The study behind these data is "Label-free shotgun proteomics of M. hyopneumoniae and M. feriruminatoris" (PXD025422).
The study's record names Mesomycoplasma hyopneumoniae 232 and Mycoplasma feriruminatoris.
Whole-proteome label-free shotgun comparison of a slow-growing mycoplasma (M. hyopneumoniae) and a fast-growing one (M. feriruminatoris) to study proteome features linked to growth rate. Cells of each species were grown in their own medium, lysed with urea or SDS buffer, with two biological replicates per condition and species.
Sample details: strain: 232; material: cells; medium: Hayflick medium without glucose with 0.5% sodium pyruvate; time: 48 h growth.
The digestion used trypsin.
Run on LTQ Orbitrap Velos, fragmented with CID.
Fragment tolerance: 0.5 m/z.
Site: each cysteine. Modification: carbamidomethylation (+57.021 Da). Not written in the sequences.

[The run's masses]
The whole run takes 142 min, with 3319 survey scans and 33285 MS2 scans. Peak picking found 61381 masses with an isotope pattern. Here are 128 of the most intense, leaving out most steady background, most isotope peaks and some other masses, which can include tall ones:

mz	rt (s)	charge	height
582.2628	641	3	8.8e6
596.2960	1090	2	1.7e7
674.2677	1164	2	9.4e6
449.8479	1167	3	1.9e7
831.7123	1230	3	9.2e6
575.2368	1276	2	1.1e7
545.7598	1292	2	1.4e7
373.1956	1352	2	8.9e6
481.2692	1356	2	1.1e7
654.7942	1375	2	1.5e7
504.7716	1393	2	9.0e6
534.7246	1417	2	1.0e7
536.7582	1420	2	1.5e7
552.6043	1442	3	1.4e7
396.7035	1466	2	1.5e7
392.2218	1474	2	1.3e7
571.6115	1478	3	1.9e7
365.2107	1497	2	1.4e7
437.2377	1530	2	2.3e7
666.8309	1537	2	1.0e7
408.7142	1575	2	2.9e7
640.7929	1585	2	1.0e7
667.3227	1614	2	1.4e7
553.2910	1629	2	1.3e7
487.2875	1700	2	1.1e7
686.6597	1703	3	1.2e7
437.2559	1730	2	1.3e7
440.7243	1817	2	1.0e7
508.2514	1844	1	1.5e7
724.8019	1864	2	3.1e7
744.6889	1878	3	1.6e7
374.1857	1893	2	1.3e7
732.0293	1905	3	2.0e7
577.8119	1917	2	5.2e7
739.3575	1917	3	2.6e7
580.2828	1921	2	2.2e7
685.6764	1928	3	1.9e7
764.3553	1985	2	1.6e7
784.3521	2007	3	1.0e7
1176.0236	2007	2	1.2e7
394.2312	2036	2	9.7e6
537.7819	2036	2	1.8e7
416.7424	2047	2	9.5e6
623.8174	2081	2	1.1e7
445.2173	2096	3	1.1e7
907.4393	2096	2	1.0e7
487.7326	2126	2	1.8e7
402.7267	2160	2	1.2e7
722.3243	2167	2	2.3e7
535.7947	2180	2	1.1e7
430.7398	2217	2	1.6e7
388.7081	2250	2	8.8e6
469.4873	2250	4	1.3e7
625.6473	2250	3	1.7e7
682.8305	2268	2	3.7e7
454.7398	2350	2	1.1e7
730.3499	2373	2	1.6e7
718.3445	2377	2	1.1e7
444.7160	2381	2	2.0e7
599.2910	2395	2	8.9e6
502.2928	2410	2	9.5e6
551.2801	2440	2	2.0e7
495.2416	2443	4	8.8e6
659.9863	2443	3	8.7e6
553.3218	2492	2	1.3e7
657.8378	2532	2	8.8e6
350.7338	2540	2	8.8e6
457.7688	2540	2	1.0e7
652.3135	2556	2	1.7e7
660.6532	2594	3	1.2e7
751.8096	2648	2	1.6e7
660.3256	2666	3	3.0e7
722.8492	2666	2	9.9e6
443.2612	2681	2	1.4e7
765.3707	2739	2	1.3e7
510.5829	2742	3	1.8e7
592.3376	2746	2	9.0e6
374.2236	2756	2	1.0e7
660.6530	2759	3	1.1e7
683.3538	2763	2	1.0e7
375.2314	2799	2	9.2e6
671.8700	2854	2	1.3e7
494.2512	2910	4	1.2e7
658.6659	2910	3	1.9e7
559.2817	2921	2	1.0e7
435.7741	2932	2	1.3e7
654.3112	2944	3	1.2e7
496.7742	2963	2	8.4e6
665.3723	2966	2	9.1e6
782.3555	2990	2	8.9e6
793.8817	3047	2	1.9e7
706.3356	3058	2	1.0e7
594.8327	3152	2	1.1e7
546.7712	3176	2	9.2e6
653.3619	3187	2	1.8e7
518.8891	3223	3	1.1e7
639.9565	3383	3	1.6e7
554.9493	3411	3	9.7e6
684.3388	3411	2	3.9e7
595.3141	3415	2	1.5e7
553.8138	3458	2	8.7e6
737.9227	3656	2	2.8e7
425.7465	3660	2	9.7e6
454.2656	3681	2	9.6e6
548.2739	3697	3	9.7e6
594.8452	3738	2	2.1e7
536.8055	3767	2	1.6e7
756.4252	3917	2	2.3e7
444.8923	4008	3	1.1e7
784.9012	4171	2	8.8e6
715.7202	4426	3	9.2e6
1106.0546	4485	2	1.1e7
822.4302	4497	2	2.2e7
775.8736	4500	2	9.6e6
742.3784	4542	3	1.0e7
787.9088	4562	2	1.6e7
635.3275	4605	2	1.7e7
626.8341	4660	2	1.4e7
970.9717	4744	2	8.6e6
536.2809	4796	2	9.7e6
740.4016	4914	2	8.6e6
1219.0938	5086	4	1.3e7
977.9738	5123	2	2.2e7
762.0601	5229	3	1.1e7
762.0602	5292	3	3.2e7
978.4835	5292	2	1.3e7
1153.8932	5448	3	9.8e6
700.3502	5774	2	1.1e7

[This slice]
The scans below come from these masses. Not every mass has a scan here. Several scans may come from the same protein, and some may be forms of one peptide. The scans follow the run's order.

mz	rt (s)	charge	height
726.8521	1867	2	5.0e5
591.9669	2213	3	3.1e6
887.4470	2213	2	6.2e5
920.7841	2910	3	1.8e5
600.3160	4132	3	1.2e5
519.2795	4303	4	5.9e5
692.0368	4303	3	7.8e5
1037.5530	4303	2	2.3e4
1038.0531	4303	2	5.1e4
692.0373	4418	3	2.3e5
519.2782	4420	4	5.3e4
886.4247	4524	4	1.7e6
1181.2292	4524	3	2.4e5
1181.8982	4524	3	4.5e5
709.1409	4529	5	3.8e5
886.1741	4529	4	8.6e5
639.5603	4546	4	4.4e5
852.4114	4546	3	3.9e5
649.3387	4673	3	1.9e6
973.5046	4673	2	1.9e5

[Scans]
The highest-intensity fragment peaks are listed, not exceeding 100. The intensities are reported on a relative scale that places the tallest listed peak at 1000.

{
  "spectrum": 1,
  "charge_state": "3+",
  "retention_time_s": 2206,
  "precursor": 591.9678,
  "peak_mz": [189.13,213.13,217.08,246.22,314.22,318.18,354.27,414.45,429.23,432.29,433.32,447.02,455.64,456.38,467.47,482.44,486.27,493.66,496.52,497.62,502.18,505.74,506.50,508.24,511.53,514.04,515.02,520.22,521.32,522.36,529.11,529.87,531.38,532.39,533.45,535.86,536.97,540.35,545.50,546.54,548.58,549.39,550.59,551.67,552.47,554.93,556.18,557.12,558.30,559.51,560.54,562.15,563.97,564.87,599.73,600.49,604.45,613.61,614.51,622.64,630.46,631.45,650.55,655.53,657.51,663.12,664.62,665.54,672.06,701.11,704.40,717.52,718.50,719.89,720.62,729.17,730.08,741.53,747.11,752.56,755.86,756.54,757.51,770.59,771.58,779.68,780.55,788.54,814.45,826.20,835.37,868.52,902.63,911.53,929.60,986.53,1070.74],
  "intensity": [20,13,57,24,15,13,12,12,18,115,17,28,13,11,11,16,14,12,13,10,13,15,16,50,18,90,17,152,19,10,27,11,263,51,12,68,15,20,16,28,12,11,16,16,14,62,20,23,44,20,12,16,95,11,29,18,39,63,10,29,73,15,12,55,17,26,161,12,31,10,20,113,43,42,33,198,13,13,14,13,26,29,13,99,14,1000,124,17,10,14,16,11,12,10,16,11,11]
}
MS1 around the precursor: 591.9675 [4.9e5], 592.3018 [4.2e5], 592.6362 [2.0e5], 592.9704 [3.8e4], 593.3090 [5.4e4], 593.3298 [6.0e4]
Interpreted peaks:
ion	m/z
a2	189.13
b2	217.08
y2	246.22
y4	432.29
y4 isotope	433.32
y16-H2O+++	514.04
y16+++ or b11-H2O++	520.22
y5	531.38
y5 isotope	532.39
y12++	535.86
b5-H2O	558.30
b12-H2O++	563.97
y6	630.46
y6 isotope	631.45
y14-H2O++	655.53
y14++	664.62
b14++	672.06
y7	717.52
y7 isotope	718.50
y15-H2O++	719.89
y15++	729.17
b16-H2O++	755.86
y16-H2O++ or y8-H2O	770.59
y16++	779.68
Best match: SETEEKPAGGASVVGEVK
ID confidence: secure
Alternatives: -
Source protein: Dihydrolipoyl dehydrogenase (pdhD, Q600F1, Mesomycoplasma hyopneumoniae)

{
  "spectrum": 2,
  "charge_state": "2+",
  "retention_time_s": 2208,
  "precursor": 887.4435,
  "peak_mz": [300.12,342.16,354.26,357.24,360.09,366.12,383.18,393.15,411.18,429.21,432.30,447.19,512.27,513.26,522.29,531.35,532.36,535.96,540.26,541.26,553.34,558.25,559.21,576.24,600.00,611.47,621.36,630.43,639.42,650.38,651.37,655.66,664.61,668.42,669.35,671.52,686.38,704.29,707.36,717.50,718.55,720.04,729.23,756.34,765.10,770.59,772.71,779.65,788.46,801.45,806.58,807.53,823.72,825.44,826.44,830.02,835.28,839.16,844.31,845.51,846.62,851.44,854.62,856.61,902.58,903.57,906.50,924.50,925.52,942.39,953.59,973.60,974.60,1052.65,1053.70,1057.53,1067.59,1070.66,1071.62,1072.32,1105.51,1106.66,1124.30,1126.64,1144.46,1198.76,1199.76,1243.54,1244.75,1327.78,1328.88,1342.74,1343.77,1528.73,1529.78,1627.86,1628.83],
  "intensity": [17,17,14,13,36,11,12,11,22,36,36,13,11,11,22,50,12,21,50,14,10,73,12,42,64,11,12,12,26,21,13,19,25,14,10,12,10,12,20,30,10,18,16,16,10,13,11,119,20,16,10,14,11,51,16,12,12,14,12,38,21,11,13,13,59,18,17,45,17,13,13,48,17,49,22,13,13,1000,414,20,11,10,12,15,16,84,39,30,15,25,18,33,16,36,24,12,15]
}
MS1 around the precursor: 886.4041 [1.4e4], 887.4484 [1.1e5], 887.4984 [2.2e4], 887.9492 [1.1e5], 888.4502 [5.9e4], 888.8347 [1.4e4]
Same neutral mass as scan 1, in a different charge state and at about the same time. The peaks in common include scan 1's y4, y5, y7, y12++, y14++ and y16++.
Interpreted peaks:
ion	m/z
b4-H2O	429.21
y4	432.30
y5	531.35
y5 isotope	532.36
y12++	535.96
b5-H2O	558.25
b5-H2O isotope	559.21
b5	576.24
y13++	600.00
y14++	664.61
y7	717.50
y7 isotope	718.55
y16++	779.65
y9	845.51
y9 isotope	846.62
y10	902.58
y10 isotope	903.57
y11	973.60
y11 isotope	974.60
y12-H2O	1052.65
y12	1070.66
y12 isotope	1071.62
y13	1198.76
y13 isotope	1199.76
b13	1243.54
y14	1327.78
y14 isotope	1328.88
b14	1342.74
b14 isotope	1343.77
b16	1528.73
b16 isotope	1529.78
Best match: SETEEKPAGGASVVGEVK
ID confidence: secure
Alternatives: -
Source protein: Dihydrolipoyl dehydrogenase (pdhD, Q600F1, Mesomycoplasma hyopneumoniae)

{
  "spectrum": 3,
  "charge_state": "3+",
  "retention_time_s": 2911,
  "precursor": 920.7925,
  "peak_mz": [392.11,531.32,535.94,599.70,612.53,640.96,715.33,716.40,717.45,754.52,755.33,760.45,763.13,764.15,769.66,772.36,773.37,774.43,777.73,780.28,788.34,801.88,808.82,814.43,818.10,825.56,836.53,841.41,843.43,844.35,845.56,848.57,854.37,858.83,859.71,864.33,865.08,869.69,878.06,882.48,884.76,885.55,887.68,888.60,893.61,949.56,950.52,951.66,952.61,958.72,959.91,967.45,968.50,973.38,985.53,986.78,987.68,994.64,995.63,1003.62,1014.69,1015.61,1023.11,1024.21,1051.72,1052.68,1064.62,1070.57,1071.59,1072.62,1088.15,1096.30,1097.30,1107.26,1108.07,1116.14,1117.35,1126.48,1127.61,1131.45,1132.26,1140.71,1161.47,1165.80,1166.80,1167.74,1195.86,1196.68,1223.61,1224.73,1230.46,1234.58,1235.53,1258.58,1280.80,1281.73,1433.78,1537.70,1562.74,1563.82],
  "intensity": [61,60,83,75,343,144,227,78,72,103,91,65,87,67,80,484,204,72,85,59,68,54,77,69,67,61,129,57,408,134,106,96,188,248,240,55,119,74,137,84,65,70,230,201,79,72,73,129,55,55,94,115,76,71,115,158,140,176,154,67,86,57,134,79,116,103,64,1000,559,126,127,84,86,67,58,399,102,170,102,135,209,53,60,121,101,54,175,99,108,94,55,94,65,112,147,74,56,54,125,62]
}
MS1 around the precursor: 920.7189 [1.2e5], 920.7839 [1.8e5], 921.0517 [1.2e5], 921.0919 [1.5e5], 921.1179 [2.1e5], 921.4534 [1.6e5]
Against scan 2, the neutral mass is about 986.48 Da heavier. Recurring here: that scan's y12 and y12++. Shifted by that mass: that scan's b5 to 1562.74 (b14 here).
Interpreted peaks:
ion	m/z
y12++	535.94
y6-H2O	612.53
y25+++	854.37
y18++	887.68
y19++	951.66
b18++	958.72
y21++	1051.72
y12	1070.57
y12 isotope	1071.59
y24++	1230.46
b25++	1258.58
y25++	1280.80
b13	1433.78
b14	1562.74
b14 isotope	1563.82
Best match: AETEVEEAKSETEEKPAGGASVVGEVK
ID confidence: probable
Alternatives: -
Source protein: Dihydrolipoyl dehydrogenase (pdhD, Q600F1, Mesomycoplasma hyopneumoniae)

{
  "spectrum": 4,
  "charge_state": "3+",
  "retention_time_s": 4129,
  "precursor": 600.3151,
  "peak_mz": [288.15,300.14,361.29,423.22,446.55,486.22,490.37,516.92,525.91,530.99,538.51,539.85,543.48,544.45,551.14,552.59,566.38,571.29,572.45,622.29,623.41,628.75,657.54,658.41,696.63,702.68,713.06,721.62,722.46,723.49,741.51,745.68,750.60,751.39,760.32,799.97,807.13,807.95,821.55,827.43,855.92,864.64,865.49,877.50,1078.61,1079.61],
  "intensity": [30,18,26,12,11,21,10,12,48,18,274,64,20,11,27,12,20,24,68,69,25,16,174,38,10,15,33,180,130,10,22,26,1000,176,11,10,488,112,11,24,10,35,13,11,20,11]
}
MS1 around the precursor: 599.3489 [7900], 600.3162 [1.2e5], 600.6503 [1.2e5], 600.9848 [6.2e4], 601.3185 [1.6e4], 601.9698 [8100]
Interpreted peaks:
ion	m/z
y6++	361.29
b5	486.22
y15+++	538.51
b11++	539.85
y4	551.14
y10++	572.45
y5	622.29
y5 isotope	623.41
y12++	657.54
y13-H2O++	713.06
y6	721.62
y14-H2O++	741.51
b15++	745.68
y14++	750.60
y15++	807.13
y16++	864.64
Best match: ADIGEGLHEGVVAQIYK
ID confidence: secure
Alternatives: -
Source protein: Dihydrolipoyl dehydrogenase (pdhD, Q600F1, Mesomycoplasma hyopneumoniae)

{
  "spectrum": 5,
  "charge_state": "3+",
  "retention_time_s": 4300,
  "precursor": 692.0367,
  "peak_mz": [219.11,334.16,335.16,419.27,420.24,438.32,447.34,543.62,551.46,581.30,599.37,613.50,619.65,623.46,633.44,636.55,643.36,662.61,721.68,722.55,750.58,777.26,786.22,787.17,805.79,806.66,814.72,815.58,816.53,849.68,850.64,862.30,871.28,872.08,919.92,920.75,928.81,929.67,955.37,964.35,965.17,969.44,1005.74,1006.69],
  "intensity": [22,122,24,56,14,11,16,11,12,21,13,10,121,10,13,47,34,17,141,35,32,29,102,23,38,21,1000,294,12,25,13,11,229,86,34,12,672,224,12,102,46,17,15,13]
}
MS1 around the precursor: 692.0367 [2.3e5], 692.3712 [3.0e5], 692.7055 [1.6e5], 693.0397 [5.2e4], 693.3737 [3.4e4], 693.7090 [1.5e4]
Interpreted peaks:
ion	m/z
b2	219.11
b3	334.16
y16+++	581.30
y17+++	619.65
y11++	636.55
y13++	721.68
y6	750.58
y14++	786.22
y15++	814.72
y7	849.68
y7 isotope	850.64
y16++	871.28
y17++	928.81
y18++	964.35
Best match: FADIGEGLHEGVVAQIYKK
ID confidence: secure
Alternatives: -
Source protein: Dihydrolipoyl dehydrogenase (pdhD, Q600F1, Mesomycoplasma hyopneumoniae)

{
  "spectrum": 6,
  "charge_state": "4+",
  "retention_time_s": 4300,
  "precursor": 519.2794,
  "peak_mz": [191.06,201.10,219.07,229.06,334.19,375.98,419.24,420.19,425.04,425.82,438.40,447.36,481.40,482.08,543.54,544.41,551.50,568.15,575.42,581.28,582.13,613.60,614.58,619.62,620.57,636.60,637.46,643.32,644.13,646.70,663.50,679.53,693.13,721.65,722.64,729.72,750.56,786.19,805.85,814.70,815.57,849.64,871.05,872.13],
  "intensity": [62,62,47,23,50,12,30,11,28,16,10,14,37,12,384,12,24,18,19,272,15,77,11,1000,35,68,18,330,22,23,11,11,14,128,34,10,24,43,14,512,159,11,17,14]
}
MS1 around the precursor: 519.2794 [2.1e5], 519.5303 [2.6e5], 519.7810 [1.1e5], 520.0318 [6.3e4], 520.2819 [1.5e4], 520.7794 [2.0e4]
The same neutral mass as scan 5, in a different charge state and at about the same time. Recurring here: scan 5's b3, y6, y11++, y13++, y14++, y15++, y16+++ and y17+++.
Interpreted peaks:
ion	m/z
a2	191.06
b2-H2O	201.10
b2	219.07
b3	334.19
y13+++	481.40
y15+++	543.54
y4	551.50
y16+++	581.28
y17+++	619.62
y11++	636.60
y18+++	643.32
y13++	721.65
y6	750.56
y14++	786.19
y15++	814.70
Best match: FADIGEGLHEGVVAQIYKK
ID confidence: secure
Alternatives: -
Source protein: Dihydrolipoyl dehydrogenase (pdhD, Q600F1, Mesomycoplasma hyopneumoniae)

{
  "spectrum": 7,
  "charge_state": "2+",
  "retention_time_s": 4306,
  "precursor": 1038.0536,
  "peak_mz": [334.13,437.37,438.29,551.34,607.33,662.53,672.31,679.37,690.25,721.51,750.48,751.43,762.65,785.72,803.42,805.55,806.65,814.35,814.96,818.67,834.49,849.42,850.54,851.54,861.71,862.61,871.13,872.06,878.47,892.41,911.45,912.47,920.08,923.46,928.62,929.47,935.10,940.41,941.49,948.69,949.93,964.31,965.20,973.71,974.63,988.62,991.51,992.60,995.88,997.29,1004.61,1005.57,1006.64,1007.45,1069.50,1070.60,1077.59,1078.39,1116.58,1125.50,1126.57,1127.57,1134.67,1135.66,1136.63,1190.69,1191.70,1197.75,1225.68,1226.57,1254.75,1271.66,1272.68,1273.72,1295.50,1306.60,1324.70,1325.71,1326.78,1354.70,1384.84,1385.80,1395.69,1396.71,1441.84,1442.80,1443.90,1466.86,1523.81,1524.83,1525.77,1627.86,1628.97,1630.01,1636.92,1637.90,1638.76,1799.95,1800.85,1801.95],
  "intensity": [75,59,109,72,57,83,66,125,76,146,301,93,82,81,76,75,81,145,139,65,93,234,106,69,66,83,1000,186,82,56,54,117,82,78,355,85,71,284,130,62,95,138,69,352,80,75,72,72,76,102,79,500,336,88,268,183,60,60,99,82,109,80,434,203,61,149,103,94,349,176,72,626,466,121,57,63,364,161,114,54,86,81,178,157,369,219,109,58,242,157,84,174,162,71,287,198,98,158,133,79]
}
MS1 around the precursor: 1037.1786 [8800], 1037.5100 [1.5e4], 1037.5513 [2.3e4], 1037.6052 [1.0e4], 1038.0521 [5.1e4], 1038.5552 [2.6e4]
Interpreted peaks:
ion	m/z
b3	334.13
y3	438.29
y4	551.34
b7-H2O	672.31
y5	679.37
b7	690.25
y13++	721.51
y6	750.48
y6 isotope	751.43
b8	803.42
y15-H2O++	805.55
y7	849.42
y7 isotope	850.54
y16++	871.13
a9	912.47
b9-NH3	923.46
y17++	928.62
b9	940.41
b9 isotope	941.49
y8	948.69
y9-NH3	988.62
y9	1005.57
y9 isotope	1006.64
b10	1069.50
b10 isotope	1070.60
b11	1126.57
b11 isotope	1127.57
y10	1134.67
y10 isotope	1135.66
b12	1225.68
b12 isotope	1226.57
y11-NH3	1254.75
y11	1271.66
y11 isotope	1272.68
b13-H2O	1306.60
b13	1324.70
b13 isotope	1325.71
y12	1384.84
y12 isotope	1385.80
b14	1395.69
b14 isotope	1396.71
y13	1441.84
y13 isotope	1442.80
b15	1523.81
b15 isotope	1524.83
y15	1627.86
y15 isotope	1628.97
b16	1636.92
b16 isotope	1637.90
b17	1799.95
b17 isotope	1800.85
Best match: FADIGEGLHEGVVAQIYKK picked at isotope +1
ID confidence: secure
Alternatives: -
Source protein: Dihydrolipoyl dehydrogenase (pdhD, Q600F1, Mesomycoplasma hyopneumoniae)

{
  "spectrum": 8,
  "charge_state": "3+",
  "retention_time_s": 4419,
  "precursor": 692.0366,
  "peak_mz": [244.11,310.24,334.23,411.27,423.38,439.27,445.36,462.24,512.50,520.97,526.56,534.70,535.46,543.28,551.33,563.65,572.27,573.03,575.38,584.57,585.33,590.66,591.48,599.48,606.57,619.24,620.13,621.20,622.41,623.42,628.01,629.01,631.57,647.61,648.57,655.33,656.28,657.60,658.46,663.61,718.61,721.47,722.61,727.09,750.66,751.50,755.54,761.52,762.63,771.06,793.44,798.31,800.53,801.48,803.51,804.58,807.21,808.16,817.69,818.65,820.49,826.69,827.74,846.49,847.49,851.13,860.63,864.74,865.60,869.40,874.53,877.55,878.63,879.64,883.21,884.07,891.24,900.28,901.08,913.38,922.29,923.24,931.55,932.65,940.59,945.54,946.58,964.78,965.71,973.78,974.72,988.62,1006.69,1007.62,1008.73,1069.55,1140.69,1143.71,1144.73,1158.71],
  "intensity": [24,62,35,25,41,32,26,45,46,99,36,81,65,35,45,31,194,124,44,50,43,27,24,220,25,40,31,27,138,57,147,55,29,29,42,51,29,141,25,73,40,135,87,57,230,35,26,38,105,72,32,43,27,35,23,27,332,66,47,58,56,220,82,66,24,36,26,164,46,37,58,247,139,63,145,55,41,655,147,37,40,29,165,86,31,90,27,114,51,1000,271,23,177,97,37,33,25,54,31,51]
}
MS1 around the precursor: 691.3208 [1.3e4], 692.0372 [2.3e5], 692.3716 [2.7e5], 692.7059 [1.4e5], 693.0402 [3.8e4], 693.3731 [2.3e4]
Against scan 4, this peptide measures about 275.16 Da heavier. Recurring here: scan 4's y4, y5, y6, y10++, y12++, y14++, y15++ and y16++. Shifted by that mass, divided by the ion's charge: scan 4's b5 to 761.52 (b7 here), b15++ to 883.21 (b17++ here).
Interpreted peaks:
ion	m/z
y2	310.24
y3	423.38
b4	462.24
b10++	534.70
y4	551.33
y10++	572.27
b5	575.38
b11++	599.48
y5	622.41
y5 isotope	623.42
b12++	628.01
y12++	657.60
y6	721.47
y14++	750.66
b7	761.52
b15++	762.63
y7-NH3	803.51
y15++	807.21
y7	820.49
b16++	826.69
y16++	864.74
y8	877.55
y8 isotope	878.63
b17++	883.21
y17++	900.28
b9	931.55
b9 isotope	932.65
b18++ or y18-H2O++	964.78
y18++	973.78
y9	1006.69
y9 isotope	1007.62
y10	1143.71
y10 isotope	1144.73
Best match: KFADIGEGLHEGVVAQIYK
ID confidence: secure
Alternatives: -
Source protein: Dihydrolipoyl dehydrogenase (pdhD, Q600F1, Mesomycoplasma hyopneumoniae)

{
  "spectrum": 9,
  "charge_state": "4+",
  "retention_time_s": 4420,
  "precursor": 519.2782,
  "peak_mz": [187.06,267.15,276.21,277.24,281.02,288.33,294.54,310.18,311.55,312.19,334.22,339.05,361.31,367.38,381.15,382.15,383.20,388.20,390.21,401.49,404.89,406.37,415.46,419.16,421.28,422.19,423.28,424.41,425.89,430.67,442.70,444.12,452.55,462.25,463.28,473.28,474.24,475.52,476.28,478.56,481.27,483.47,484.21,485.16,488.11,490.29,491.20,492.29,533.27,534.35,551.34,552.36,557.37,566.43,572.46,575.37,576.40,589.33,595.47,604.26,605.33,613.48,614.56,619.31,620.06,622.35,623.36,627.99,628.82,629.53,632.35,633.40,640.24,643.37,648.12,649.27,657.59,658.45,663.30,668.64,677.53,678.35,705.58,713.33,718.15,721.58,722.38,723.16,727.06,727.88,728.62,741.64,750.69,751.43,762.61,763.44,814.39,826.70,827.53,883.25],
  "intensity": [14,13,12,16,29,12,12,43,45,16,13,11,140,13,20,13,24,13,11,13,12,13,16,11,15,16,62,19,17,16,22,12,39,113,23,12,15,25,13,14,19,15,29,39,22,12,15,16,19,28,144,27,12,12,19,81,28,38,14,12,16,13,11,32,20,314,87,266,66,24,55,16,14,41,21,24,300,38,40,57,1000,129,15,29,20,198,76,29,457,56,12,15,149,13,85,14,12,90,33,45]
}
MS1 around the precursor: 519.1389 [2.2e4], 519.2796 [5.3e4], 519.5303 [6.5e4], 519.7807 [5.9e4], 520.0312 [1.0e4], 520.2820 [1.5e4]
The same neutral mass as scan 8, at another charge and at about the same time. Recurring here: scan 8's b16++, y2, y3, y4, y5, y6, y12++ and y14++.
Interpreted peaks:
ion	m/z
y2	310.18
y6++	361.31
y3	423.28
y3 isotope	424.41
b4	462.25
b4 isotope	463.28
y4-NH3	534.35
y4	551.34
y4 isotope	552.36
b5	575.37
b5 isotope	576.40
y5	622.35
y5 isotope	623.36
b12++	627.99
b6	632.35
b6 isotope	633.40
y12++	657.59
b13++	677.53
y6	721.58
y6 isotope	722.38
b14++	727.06
y14++	750.69
b15++	762.61
b16++	826.70
Best match: KFADIGEGLHEGVVAQIYK
ID confidence: secure
Alternatives: -
Source protein: Dihydrolipoyl dehydrogenase (pdhD, Q600F1, Mesomycoplasma hyopneumoniae)

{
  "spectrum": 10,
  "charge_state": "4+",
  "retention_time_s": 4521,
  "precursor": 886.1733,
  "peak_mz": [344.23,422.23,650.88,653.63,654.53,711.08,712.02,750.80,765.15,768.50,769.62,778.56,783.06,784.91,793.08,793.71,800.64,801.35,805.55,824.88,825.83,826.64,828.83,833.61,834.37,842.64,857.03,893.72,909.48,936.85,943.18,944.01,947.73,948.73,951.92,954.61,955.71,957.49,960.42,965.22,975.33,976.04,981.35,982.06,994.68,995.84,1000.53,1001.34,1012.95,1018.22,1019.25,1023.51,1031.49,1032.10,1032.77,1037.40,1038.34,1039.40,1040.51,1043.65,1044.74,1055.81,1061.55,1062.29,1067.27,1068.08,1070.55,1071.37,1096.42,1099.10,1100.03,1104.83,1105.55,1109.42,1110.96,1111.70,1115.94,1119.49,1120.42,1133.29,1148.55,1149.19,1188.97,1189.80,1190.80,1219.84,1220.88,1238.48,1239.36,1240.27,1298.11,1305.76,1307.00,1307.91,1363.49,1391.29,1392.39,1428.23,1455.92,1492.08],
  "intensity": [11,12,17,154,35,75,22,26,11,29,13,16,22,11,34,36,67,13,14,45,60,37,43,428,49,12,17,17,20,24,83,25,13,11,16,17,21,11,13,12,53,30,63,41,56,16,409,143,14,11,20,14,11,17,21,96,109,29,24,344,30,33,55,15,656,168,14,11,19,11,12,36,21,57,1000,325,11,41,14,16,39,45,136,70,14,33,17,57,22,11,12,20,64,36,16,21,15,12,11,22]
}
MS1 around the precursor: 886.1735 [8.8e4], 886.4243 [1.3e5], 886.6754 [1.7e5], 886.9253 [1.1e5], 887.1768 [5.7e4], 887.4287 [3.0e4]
Interpreted peaks:
ion	m/z
y12++	653.63
y15++	824.88
y25+++	943.18
y27+++	1000.53
y28-H2O+++	1037.40
y28+++	1043.65
b19++	1061.55
y29+++ or b10	1067.27
y30+++	1110.96
y21++	1188.97
Best match: VLMAEGDTIHVGQEIYHIDDGSRAETEVEEAK
ID confidence: secure
Alternatives: -
Source protein: Dihydrolipoyl dehydrogenase (pdhD, Q600F1, Mesomycoplasma hyopneumoniae)

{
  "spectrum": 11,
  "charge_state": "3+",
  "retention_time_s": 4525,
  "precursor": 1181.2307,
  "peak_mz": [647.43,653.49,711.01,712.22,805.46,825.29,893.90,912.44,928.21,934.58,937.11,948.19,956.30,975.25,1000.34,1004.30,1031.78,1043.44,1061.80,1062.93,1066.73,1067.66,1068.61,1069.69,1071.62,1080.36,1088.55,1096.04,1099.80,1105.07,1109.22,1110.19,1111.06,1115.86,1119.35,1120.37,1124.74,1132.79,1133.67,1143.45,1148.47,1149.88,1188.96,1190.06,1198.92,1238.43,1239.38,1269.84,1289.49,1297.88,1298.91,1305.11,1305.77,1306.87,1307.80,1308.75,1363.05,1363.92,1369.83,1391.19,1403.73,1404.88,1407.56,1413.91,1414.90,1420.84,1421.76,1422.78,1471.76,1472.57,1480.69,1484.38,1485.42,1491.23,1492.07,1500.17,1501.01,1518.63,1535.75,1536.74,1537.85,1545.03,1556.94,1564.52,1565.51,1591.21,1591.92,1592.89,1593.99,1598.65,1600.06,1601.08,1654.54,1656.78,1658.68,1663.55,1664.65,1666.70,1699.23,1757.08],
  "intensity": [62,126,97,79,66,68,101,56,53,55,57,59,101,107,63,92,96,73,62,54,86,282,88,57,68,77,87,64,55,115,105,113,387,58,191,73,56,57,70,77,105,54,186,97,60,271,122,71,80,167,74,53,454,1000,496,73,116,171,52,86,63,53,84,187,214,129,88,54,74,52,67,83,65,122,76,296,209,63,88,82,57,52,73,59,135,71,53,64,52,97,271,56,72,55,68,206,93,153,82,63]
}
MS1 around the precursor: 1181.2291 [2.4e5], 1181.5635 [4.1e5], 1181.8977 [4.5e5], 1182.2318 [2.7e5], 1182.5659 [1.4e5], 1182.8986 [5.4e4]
Same neutral mass as scan 10, at another charge and at about the same time. The peaks in common include that scan's b19++, y12++ and y21++.
Interpreted peaks:
ion	m/z
y12++	653.49
y13++	711.01
y7	805.46
y16++	893.90
y8	934.58
y17++	975.25
b18++	1004.30
y18++	1031.78
b19++	1061.80
b10	1067.66
b10 isotope	1068.61
b30+++	1109.22
b20-H2O++	1110.19
b20++	1119.35
y21++	1188.96
y22++	1238.43
y23-H2O++	1297.88
y12	1305.77
y23++	1306.87
y13-NH3	1403.73
y13-NH3 isotope	1404.88
y25++	1413.91
y13	1420.84
y13 isotope	1421.76
b14	1480.69
b27++	1484.38
y27++	1500.17
y14	1535.75
y14 isotope	1536.74
y28++	1564.52
b29++	1598.65
y29++	1600.06
b16	1757.08
Best match: VLMAEGDTIHVGQEIYHIDDGSRAETEVEEAK
ID confidence: secure
Alternatives: -
Source protein: Dihydrolipoyl dehydrogenase (pdhD, Q600F1, Mesomycoplasma hyopneumoniae)

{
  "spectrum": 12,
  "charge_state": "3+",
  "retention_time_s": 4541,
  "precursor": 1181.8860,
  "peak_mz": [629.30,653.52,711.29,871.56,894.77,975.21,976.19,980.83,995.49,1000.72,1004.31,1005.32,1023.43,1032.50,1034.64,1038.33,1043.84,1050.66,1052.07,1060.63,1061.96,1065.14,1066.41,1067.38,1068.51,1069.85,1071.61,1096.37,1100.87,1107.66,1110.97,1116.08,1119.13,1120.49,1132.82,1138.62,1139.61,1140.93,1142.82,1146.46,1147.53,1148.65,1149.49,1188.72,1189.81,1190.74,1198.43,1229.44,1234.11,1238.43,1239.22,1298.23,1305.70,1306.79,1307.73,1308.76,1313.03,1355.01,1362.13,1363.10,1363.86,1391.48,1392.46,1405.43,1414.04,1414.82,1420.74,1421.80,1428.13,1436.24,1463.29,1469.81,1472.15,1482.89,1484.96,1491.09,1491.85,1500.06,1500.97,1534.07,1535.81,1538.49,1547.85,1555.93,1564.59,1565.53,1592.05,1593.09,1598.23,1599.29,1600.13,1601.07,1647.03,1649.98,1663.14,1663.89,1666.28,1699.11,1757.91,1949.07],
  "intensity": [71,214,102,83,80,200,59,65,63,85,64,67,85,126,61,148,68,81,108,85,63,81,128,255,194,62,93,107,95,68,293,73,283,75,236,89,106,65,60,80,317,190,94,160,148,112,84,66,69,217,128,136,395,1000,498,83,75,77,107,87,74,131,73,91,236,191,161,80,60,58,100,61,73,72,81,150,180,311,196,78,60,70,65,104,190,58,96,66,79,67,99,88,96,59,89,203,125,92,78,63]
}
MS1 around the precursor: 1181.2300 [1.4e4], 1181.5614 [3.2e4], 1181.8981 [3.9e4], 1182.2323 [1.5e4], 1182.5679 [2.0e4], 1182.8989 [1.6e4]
Interpreted peaks:
ion	m/z
y12++	653.52
y17++	975.21
y27+++	1000.72
b29+++	1066.41
b10 or y29+++	1067.38
y19++	1096.37
y12	1305.70
y23++	1306.79
y13	1420.74
y13 isotope	1421.80
b27++	1484.96
y27++	1500.06
y14	1535.81
y28-H2O++	1555.93
b31++	1699.11
b16	1757.91
y17	1949.07
Best match: VLMAEGDTIHVGQ[Deamidated]EIYHIDDGSRAETEVEEAK picked at isotope +1
ID confidence: probable
Alternatives: -
Source protein: Dihydrolipoyl dehydrogenase (pdhD, Q600F1, Mesomycoplasma hyopneumoniae)

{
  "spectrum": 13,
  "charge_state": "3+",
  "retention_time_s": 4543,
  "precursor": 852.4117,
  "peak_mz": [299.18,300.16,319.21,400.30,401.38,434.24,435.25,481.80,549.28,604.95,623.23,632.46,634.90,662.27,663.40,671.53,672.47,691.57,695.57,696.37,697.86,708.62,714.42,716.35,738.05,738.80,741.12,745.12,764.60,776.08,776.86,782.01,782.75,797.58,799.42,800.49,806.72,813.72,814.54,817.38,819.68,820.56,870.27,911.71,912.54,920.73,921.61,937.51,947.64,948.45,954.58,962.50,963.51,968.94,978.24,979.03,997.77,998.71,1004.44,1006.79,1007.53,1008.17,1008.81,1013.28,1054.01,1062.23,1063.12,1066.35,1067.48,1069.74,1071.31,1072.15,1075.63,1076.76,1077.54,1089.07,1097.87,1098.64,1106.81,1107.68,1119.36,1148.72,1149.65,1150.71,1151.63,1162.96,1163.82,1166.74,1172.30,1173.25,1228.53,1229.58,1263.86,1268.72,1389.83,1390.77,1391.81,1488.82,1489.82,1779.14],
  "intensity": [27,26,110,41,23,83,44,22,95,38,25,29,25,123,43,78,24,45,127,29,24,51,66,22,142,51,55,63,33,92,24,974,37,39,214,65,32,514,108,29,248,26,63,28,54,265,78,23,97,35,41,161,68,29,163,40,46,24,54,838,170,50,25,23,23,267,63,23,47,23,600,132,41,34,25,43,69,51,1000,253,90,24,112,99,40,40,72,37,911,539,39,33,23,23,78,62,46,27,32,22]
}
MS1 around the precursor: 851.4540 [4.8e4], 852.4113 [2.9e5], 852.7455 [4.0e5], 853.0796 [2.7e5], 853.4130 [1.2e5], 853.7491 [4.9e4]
Compared with scan 11, the neutral mass is about 986.46 Da lighter. Shared peaks include that scan's b10 and b20++. Moved by the same mass, divided by the ion's charge: that scan's y12 to 319.21 (y3 here), y13 to 434.24 (y4 here), y14 to 549.28 (y5 here), y17++ to 481.80 (y8++ here), y21++ to 695.57 (y12++ here).
Interpreted peaks:
ion	m/z
y3	319.21
y4	434.24
y8++	481.80
y5	549.28
y6	662.27
y6 isotope	663.40
y12++	695.57
b7	716.35
y20+++	738.05
y13++	745.12
y21-H2O+++ or y21-NH3+++	776.08
y21+++	782.01
b15++	797.58
y7	799.42
y7 isotope	800.49
y14++	813.72
b8	817.38
y22+++	819.68
b9-H2O	912.54
y16++	920.73
b17++	947.64
y8	962.50
y8 isotope	963.51
y17++	978.24
y18++	1006.79
b10	1067.48
y19++	1071.31
y9	1075.63
y9 isotope	1076.76
y20++	1106.81
b20++	1119.36
b11	1166.74
y21++	1172.30
y22++	1228.53
y13	1488.82
Best match: VLMAEGDTIHVGQEIYHIDDGSR
ID confidence: secure
Alternatives: -
Source protein: Dihydrolipoyl dehydrogenase (pdhD, Q600F1, Mesomycoplasma hyopneumoniae)

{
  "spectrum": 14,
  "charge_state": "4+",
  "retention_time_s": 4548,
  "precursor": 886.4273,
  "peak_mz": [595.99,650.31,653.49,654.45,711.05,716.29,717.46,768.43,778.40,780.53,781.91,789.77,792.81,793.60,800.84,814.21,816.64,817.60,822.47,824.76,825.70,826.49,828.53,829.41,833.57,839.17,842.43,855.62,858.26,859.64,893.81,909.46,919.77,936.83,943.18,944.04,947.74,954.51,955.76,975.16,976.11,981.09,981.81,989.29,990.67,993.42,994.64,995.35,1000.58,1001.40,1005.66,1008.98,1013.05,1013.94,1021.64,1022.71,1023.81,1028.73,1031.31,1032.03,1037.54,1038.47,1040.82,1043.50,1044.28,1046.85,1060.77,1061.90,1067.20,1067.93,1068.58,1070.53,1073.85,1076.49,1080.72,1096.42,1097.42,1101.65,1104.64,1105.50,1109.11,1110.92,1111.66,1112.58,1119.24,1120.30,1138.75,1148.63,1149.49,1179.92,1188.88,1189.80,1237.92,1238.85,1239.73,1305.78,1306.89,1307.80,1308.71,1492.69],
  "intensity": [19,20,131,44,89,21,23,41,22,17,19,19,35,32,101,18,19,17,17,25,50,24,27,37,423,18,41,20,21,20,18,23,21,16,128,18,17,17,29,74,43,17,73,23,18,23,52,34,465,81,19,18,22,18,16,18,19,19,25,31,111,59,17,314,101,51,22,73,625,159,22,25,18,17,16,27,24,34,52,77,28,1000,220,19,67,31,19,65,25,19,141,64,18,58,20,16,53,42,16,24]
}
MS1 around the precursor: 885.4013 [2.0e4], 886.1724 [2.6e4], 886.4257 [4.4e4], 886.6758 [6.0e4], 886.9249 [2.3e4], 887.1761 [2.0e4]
Interpreted peaks:
ion	m/z
y12++	653.49
y13++	711.05
b7	716.29
y25+++	943.18
y27+++	1000.58
y28-H2O+++ or y28-NH3+++	1037.54
y28+++	1043.50
y29+++	1067.20
y30+++	1110.92
b20++	1119.24
y21++	1188.88
Best match: VLMAEGDTIHVGQEIYHIDDGSRAETEVEEAK picked at isotope +1
ID confidence: probable
Alternatives: -
Source protein: Dihydrolipoyl dehydrogenase (pdhD, Q600F1, Mesomycoplasma hyopneumoniae)

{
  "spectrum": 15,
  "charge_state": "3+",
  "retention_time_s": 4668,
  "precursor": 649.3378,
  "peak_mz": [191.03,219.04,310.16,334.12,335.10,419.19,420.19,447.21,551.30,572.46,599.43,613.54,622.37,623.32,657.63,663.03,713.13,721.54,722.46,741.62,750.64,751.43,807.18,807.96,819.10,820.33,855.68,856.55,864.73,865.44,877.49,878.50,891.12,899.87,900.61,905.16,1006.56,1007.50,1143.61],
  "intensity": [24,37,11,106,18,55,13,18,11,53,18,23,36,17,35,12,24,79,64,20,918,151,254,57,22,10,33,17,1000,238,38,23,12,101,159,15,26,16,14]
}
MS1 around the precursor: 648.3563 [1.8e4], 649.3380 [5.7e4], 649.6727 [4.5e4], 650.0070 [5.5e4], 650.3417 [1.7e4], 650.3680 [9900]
Compared with scan 9, the neutral mass is about 128.09 Da lighter. Recurring here: that scan's y2, y4, y5, y6, y12++ and y14++. Moved by the same mass, divided by the ion's charge: scan 9's b4 to 334.12 (b3 here), b5 to 447.21 (b4 here), b13++ to 613.54 (b12++ here).
Interpreted peaks:
ion	m/z
a2	191.03
b2	219.04
y2	310.16
b3	334.12
a4	419.19
b4	447.21
y4	551.30
y10++	572.46
b12++	613.54
y5	622.37
y5 isotope	623.32
y12++	657.63
y6	721.54
y14++	750.64
y15++	807.18
b16++	819.10
y16++	864.73
y8	877.49
y8 isotope	878.50
y17++	899.87
b17++	900.61
y9	1006.56
y9 isotope	1007.50
y10	1143.61
Best match: FADIGEGLHEGVVAQIYK
ID confidence: secure
Alternatives: -
Source protein: Dihydrolipoyl dehydrogenase (pdhD, Q600F1, Mesomycoplasma hyopneumoniae)

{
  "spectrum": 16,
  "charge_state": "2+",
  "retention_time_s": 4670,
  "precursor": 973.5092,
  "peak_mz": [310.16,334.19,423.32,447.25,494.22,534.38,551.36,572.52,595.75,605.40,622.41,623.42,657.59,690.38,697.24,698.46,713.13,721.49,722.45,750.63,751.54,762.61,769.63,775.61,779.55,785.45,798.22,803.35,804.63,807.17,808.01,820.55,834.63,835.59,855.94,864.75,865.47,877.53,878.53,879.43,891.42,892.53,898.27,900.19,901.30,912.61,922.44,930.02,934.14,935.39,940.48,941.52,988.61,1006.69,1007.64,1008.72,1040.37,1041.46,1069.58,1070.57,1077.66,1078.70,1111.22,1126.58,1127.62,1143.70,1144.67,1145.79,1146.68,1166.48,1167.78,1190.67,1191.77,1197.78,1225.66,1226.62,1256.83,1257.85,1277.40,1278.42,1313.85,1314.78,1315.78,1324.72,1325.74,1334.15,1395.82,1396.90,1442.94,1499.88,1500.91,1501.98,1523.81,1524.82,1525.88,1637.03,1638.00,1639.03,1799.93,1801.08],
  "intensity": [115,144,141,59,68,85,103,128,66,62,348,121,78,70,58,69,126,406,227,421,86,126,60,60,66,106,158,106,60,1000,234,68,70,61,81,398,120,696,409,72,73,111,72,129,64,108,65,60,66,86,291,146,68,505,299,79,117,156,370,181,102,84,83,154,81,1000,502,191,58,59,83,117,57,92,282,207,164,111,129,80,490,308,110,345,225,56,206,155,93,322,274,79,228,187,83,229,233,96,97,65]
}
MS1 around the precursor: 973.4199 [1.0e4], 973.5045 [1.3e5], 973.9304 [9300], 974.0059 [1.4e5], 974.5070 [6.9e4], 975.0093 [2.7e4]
The same neutral mass as scan 15, at another charge and at about the same time. Recurring here: scan 15's y9, y10, y10++, y12++, y14++, y15++, y16++ and y17++.
Interpreted peaks:
ion	m/z
y2	310.16
b3	334.19
y3	423.32
b4	447.25
y4-NH3	534.38
y4	551.36
y10++	572.52
y5	622.41
y5 isotope	623.42
y12++	657.59
b7	690.38
b14++	698.46
y13-H2O++	713.13
y6	721.49
y6 isotope	722.45
y14++	750.63
b15++	762.61
a8	775.61
b8-H2O	785.45
b8	803.35
y15++	807.17
y7	820.55
y16++	864.75
y8	877.53
y8 isotope	878.53
y17++	900.19
b9-H2O	922.44
b9	940.48
b9 isotope	941.52
y9-H2O	988.61
y9	1006.69
y9 isotope	1007.64
b10	1069.58
b10 isotope	1070.57
b11	1126.58
b11 isotope	1127.62
y10	1143.70
y10 isotope	1144.67
b12	1225.66
b12 isotope	1226.62
y11	1256.83
y11 isotope	1257.85
y12	1313.85
y12 isotope	1314.78
b13	1324.72
b13 isotope	1325.74
b14	1395.82
b14 isotope	1396.90
y13	1442.94
y14	1499.88
y14 isotope	1500.91
b15	1523.81
b15 isotope	1524.82
b16	1637.03
b16 isotope	1638.00
b17	1799.93
b17 isotope	1801.08
Best match: FADIGEGLHEGVVAQIYK
ID confidence: secure
Alternatives: -
Source protein: Dihydrolipoyl dehydrogenase (pdhD, Q600F1, Mesomycoplasma hyopneumoniae)

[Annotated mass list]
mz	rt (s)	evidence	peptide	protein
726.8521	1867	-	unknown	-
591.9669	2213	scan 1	SETEEKPAGGASVVGEVK	pdhD
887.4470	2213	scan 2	SETEEKPAGGASVVGEVK	pdhD
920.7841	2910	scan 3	AETEVEEAKSETEEKPAGGASVVGEVK	pdhD
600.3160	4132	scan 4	ADIGEGLHEGVVAQIYK	pdhD
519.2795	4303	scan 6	FADIGEGLHEGVVAQIYKK	pdhD
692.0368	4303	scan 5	FADIGEGLHEGVVAQIYKK	pdhD
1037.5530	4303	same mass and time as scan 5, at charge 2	FADIGEGLHEGVVAQIYKK	pdhD
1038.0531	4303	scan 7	FADIGEGLHEGVVAQIYKK picked at isotope +1	pdhD
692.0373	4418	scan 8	KFADIGEGLHEGVVAQIYK	pdhD
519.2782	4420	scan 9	KFADIGEGLHEGVVAQIYK	pdhD
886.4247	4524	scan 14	VLMAEGDTIHVGQEIYHIDDGSRAETEVEEAK picked at isotope +1	pdhD
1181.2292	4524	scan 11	VLMAEGDTIHVGQEIYHIDDGSRAETEVEEAK	pdhD
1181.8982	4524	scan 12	VLMAEGDTIHVGQ[Deamidated]EIYHIDDGSRAETEVEEAK picked at isotope +1	pdhD
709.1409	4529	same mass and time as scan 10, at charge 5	VLMAEGDTIHVGQEIYHIDDGSRAETEVEEAK	pdhD
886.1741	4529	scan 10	VLMAEGDTIHVGQEIYHIDDGSRAETEVEEAK	pdhD
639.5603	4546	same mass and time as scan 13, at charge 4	VLMAEGDTIHVGQEIYHIDDGSR	pdhD
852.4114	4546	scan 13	VLMAEGDTIHVGQEIYHIDDGSR	pdhD
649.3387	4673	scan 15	FADIGEGLHEGVVAQIYK	pdhD
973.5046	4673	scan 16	FADIGEGLHEGVVAQIYK	pdhD

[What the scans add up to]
- Scans 1, 2, 3, 4, 5, 6, 7, 8, 9, 10, 11, 12, 13, 14, 15 and 16: 8 peptides of Dihydrolipoyl dehydrogenase (pdhD, Q600F1, Mesomycoplasma hyopneumoniae). These scans cover residues 5-24 and 58-107 of its 615 residues.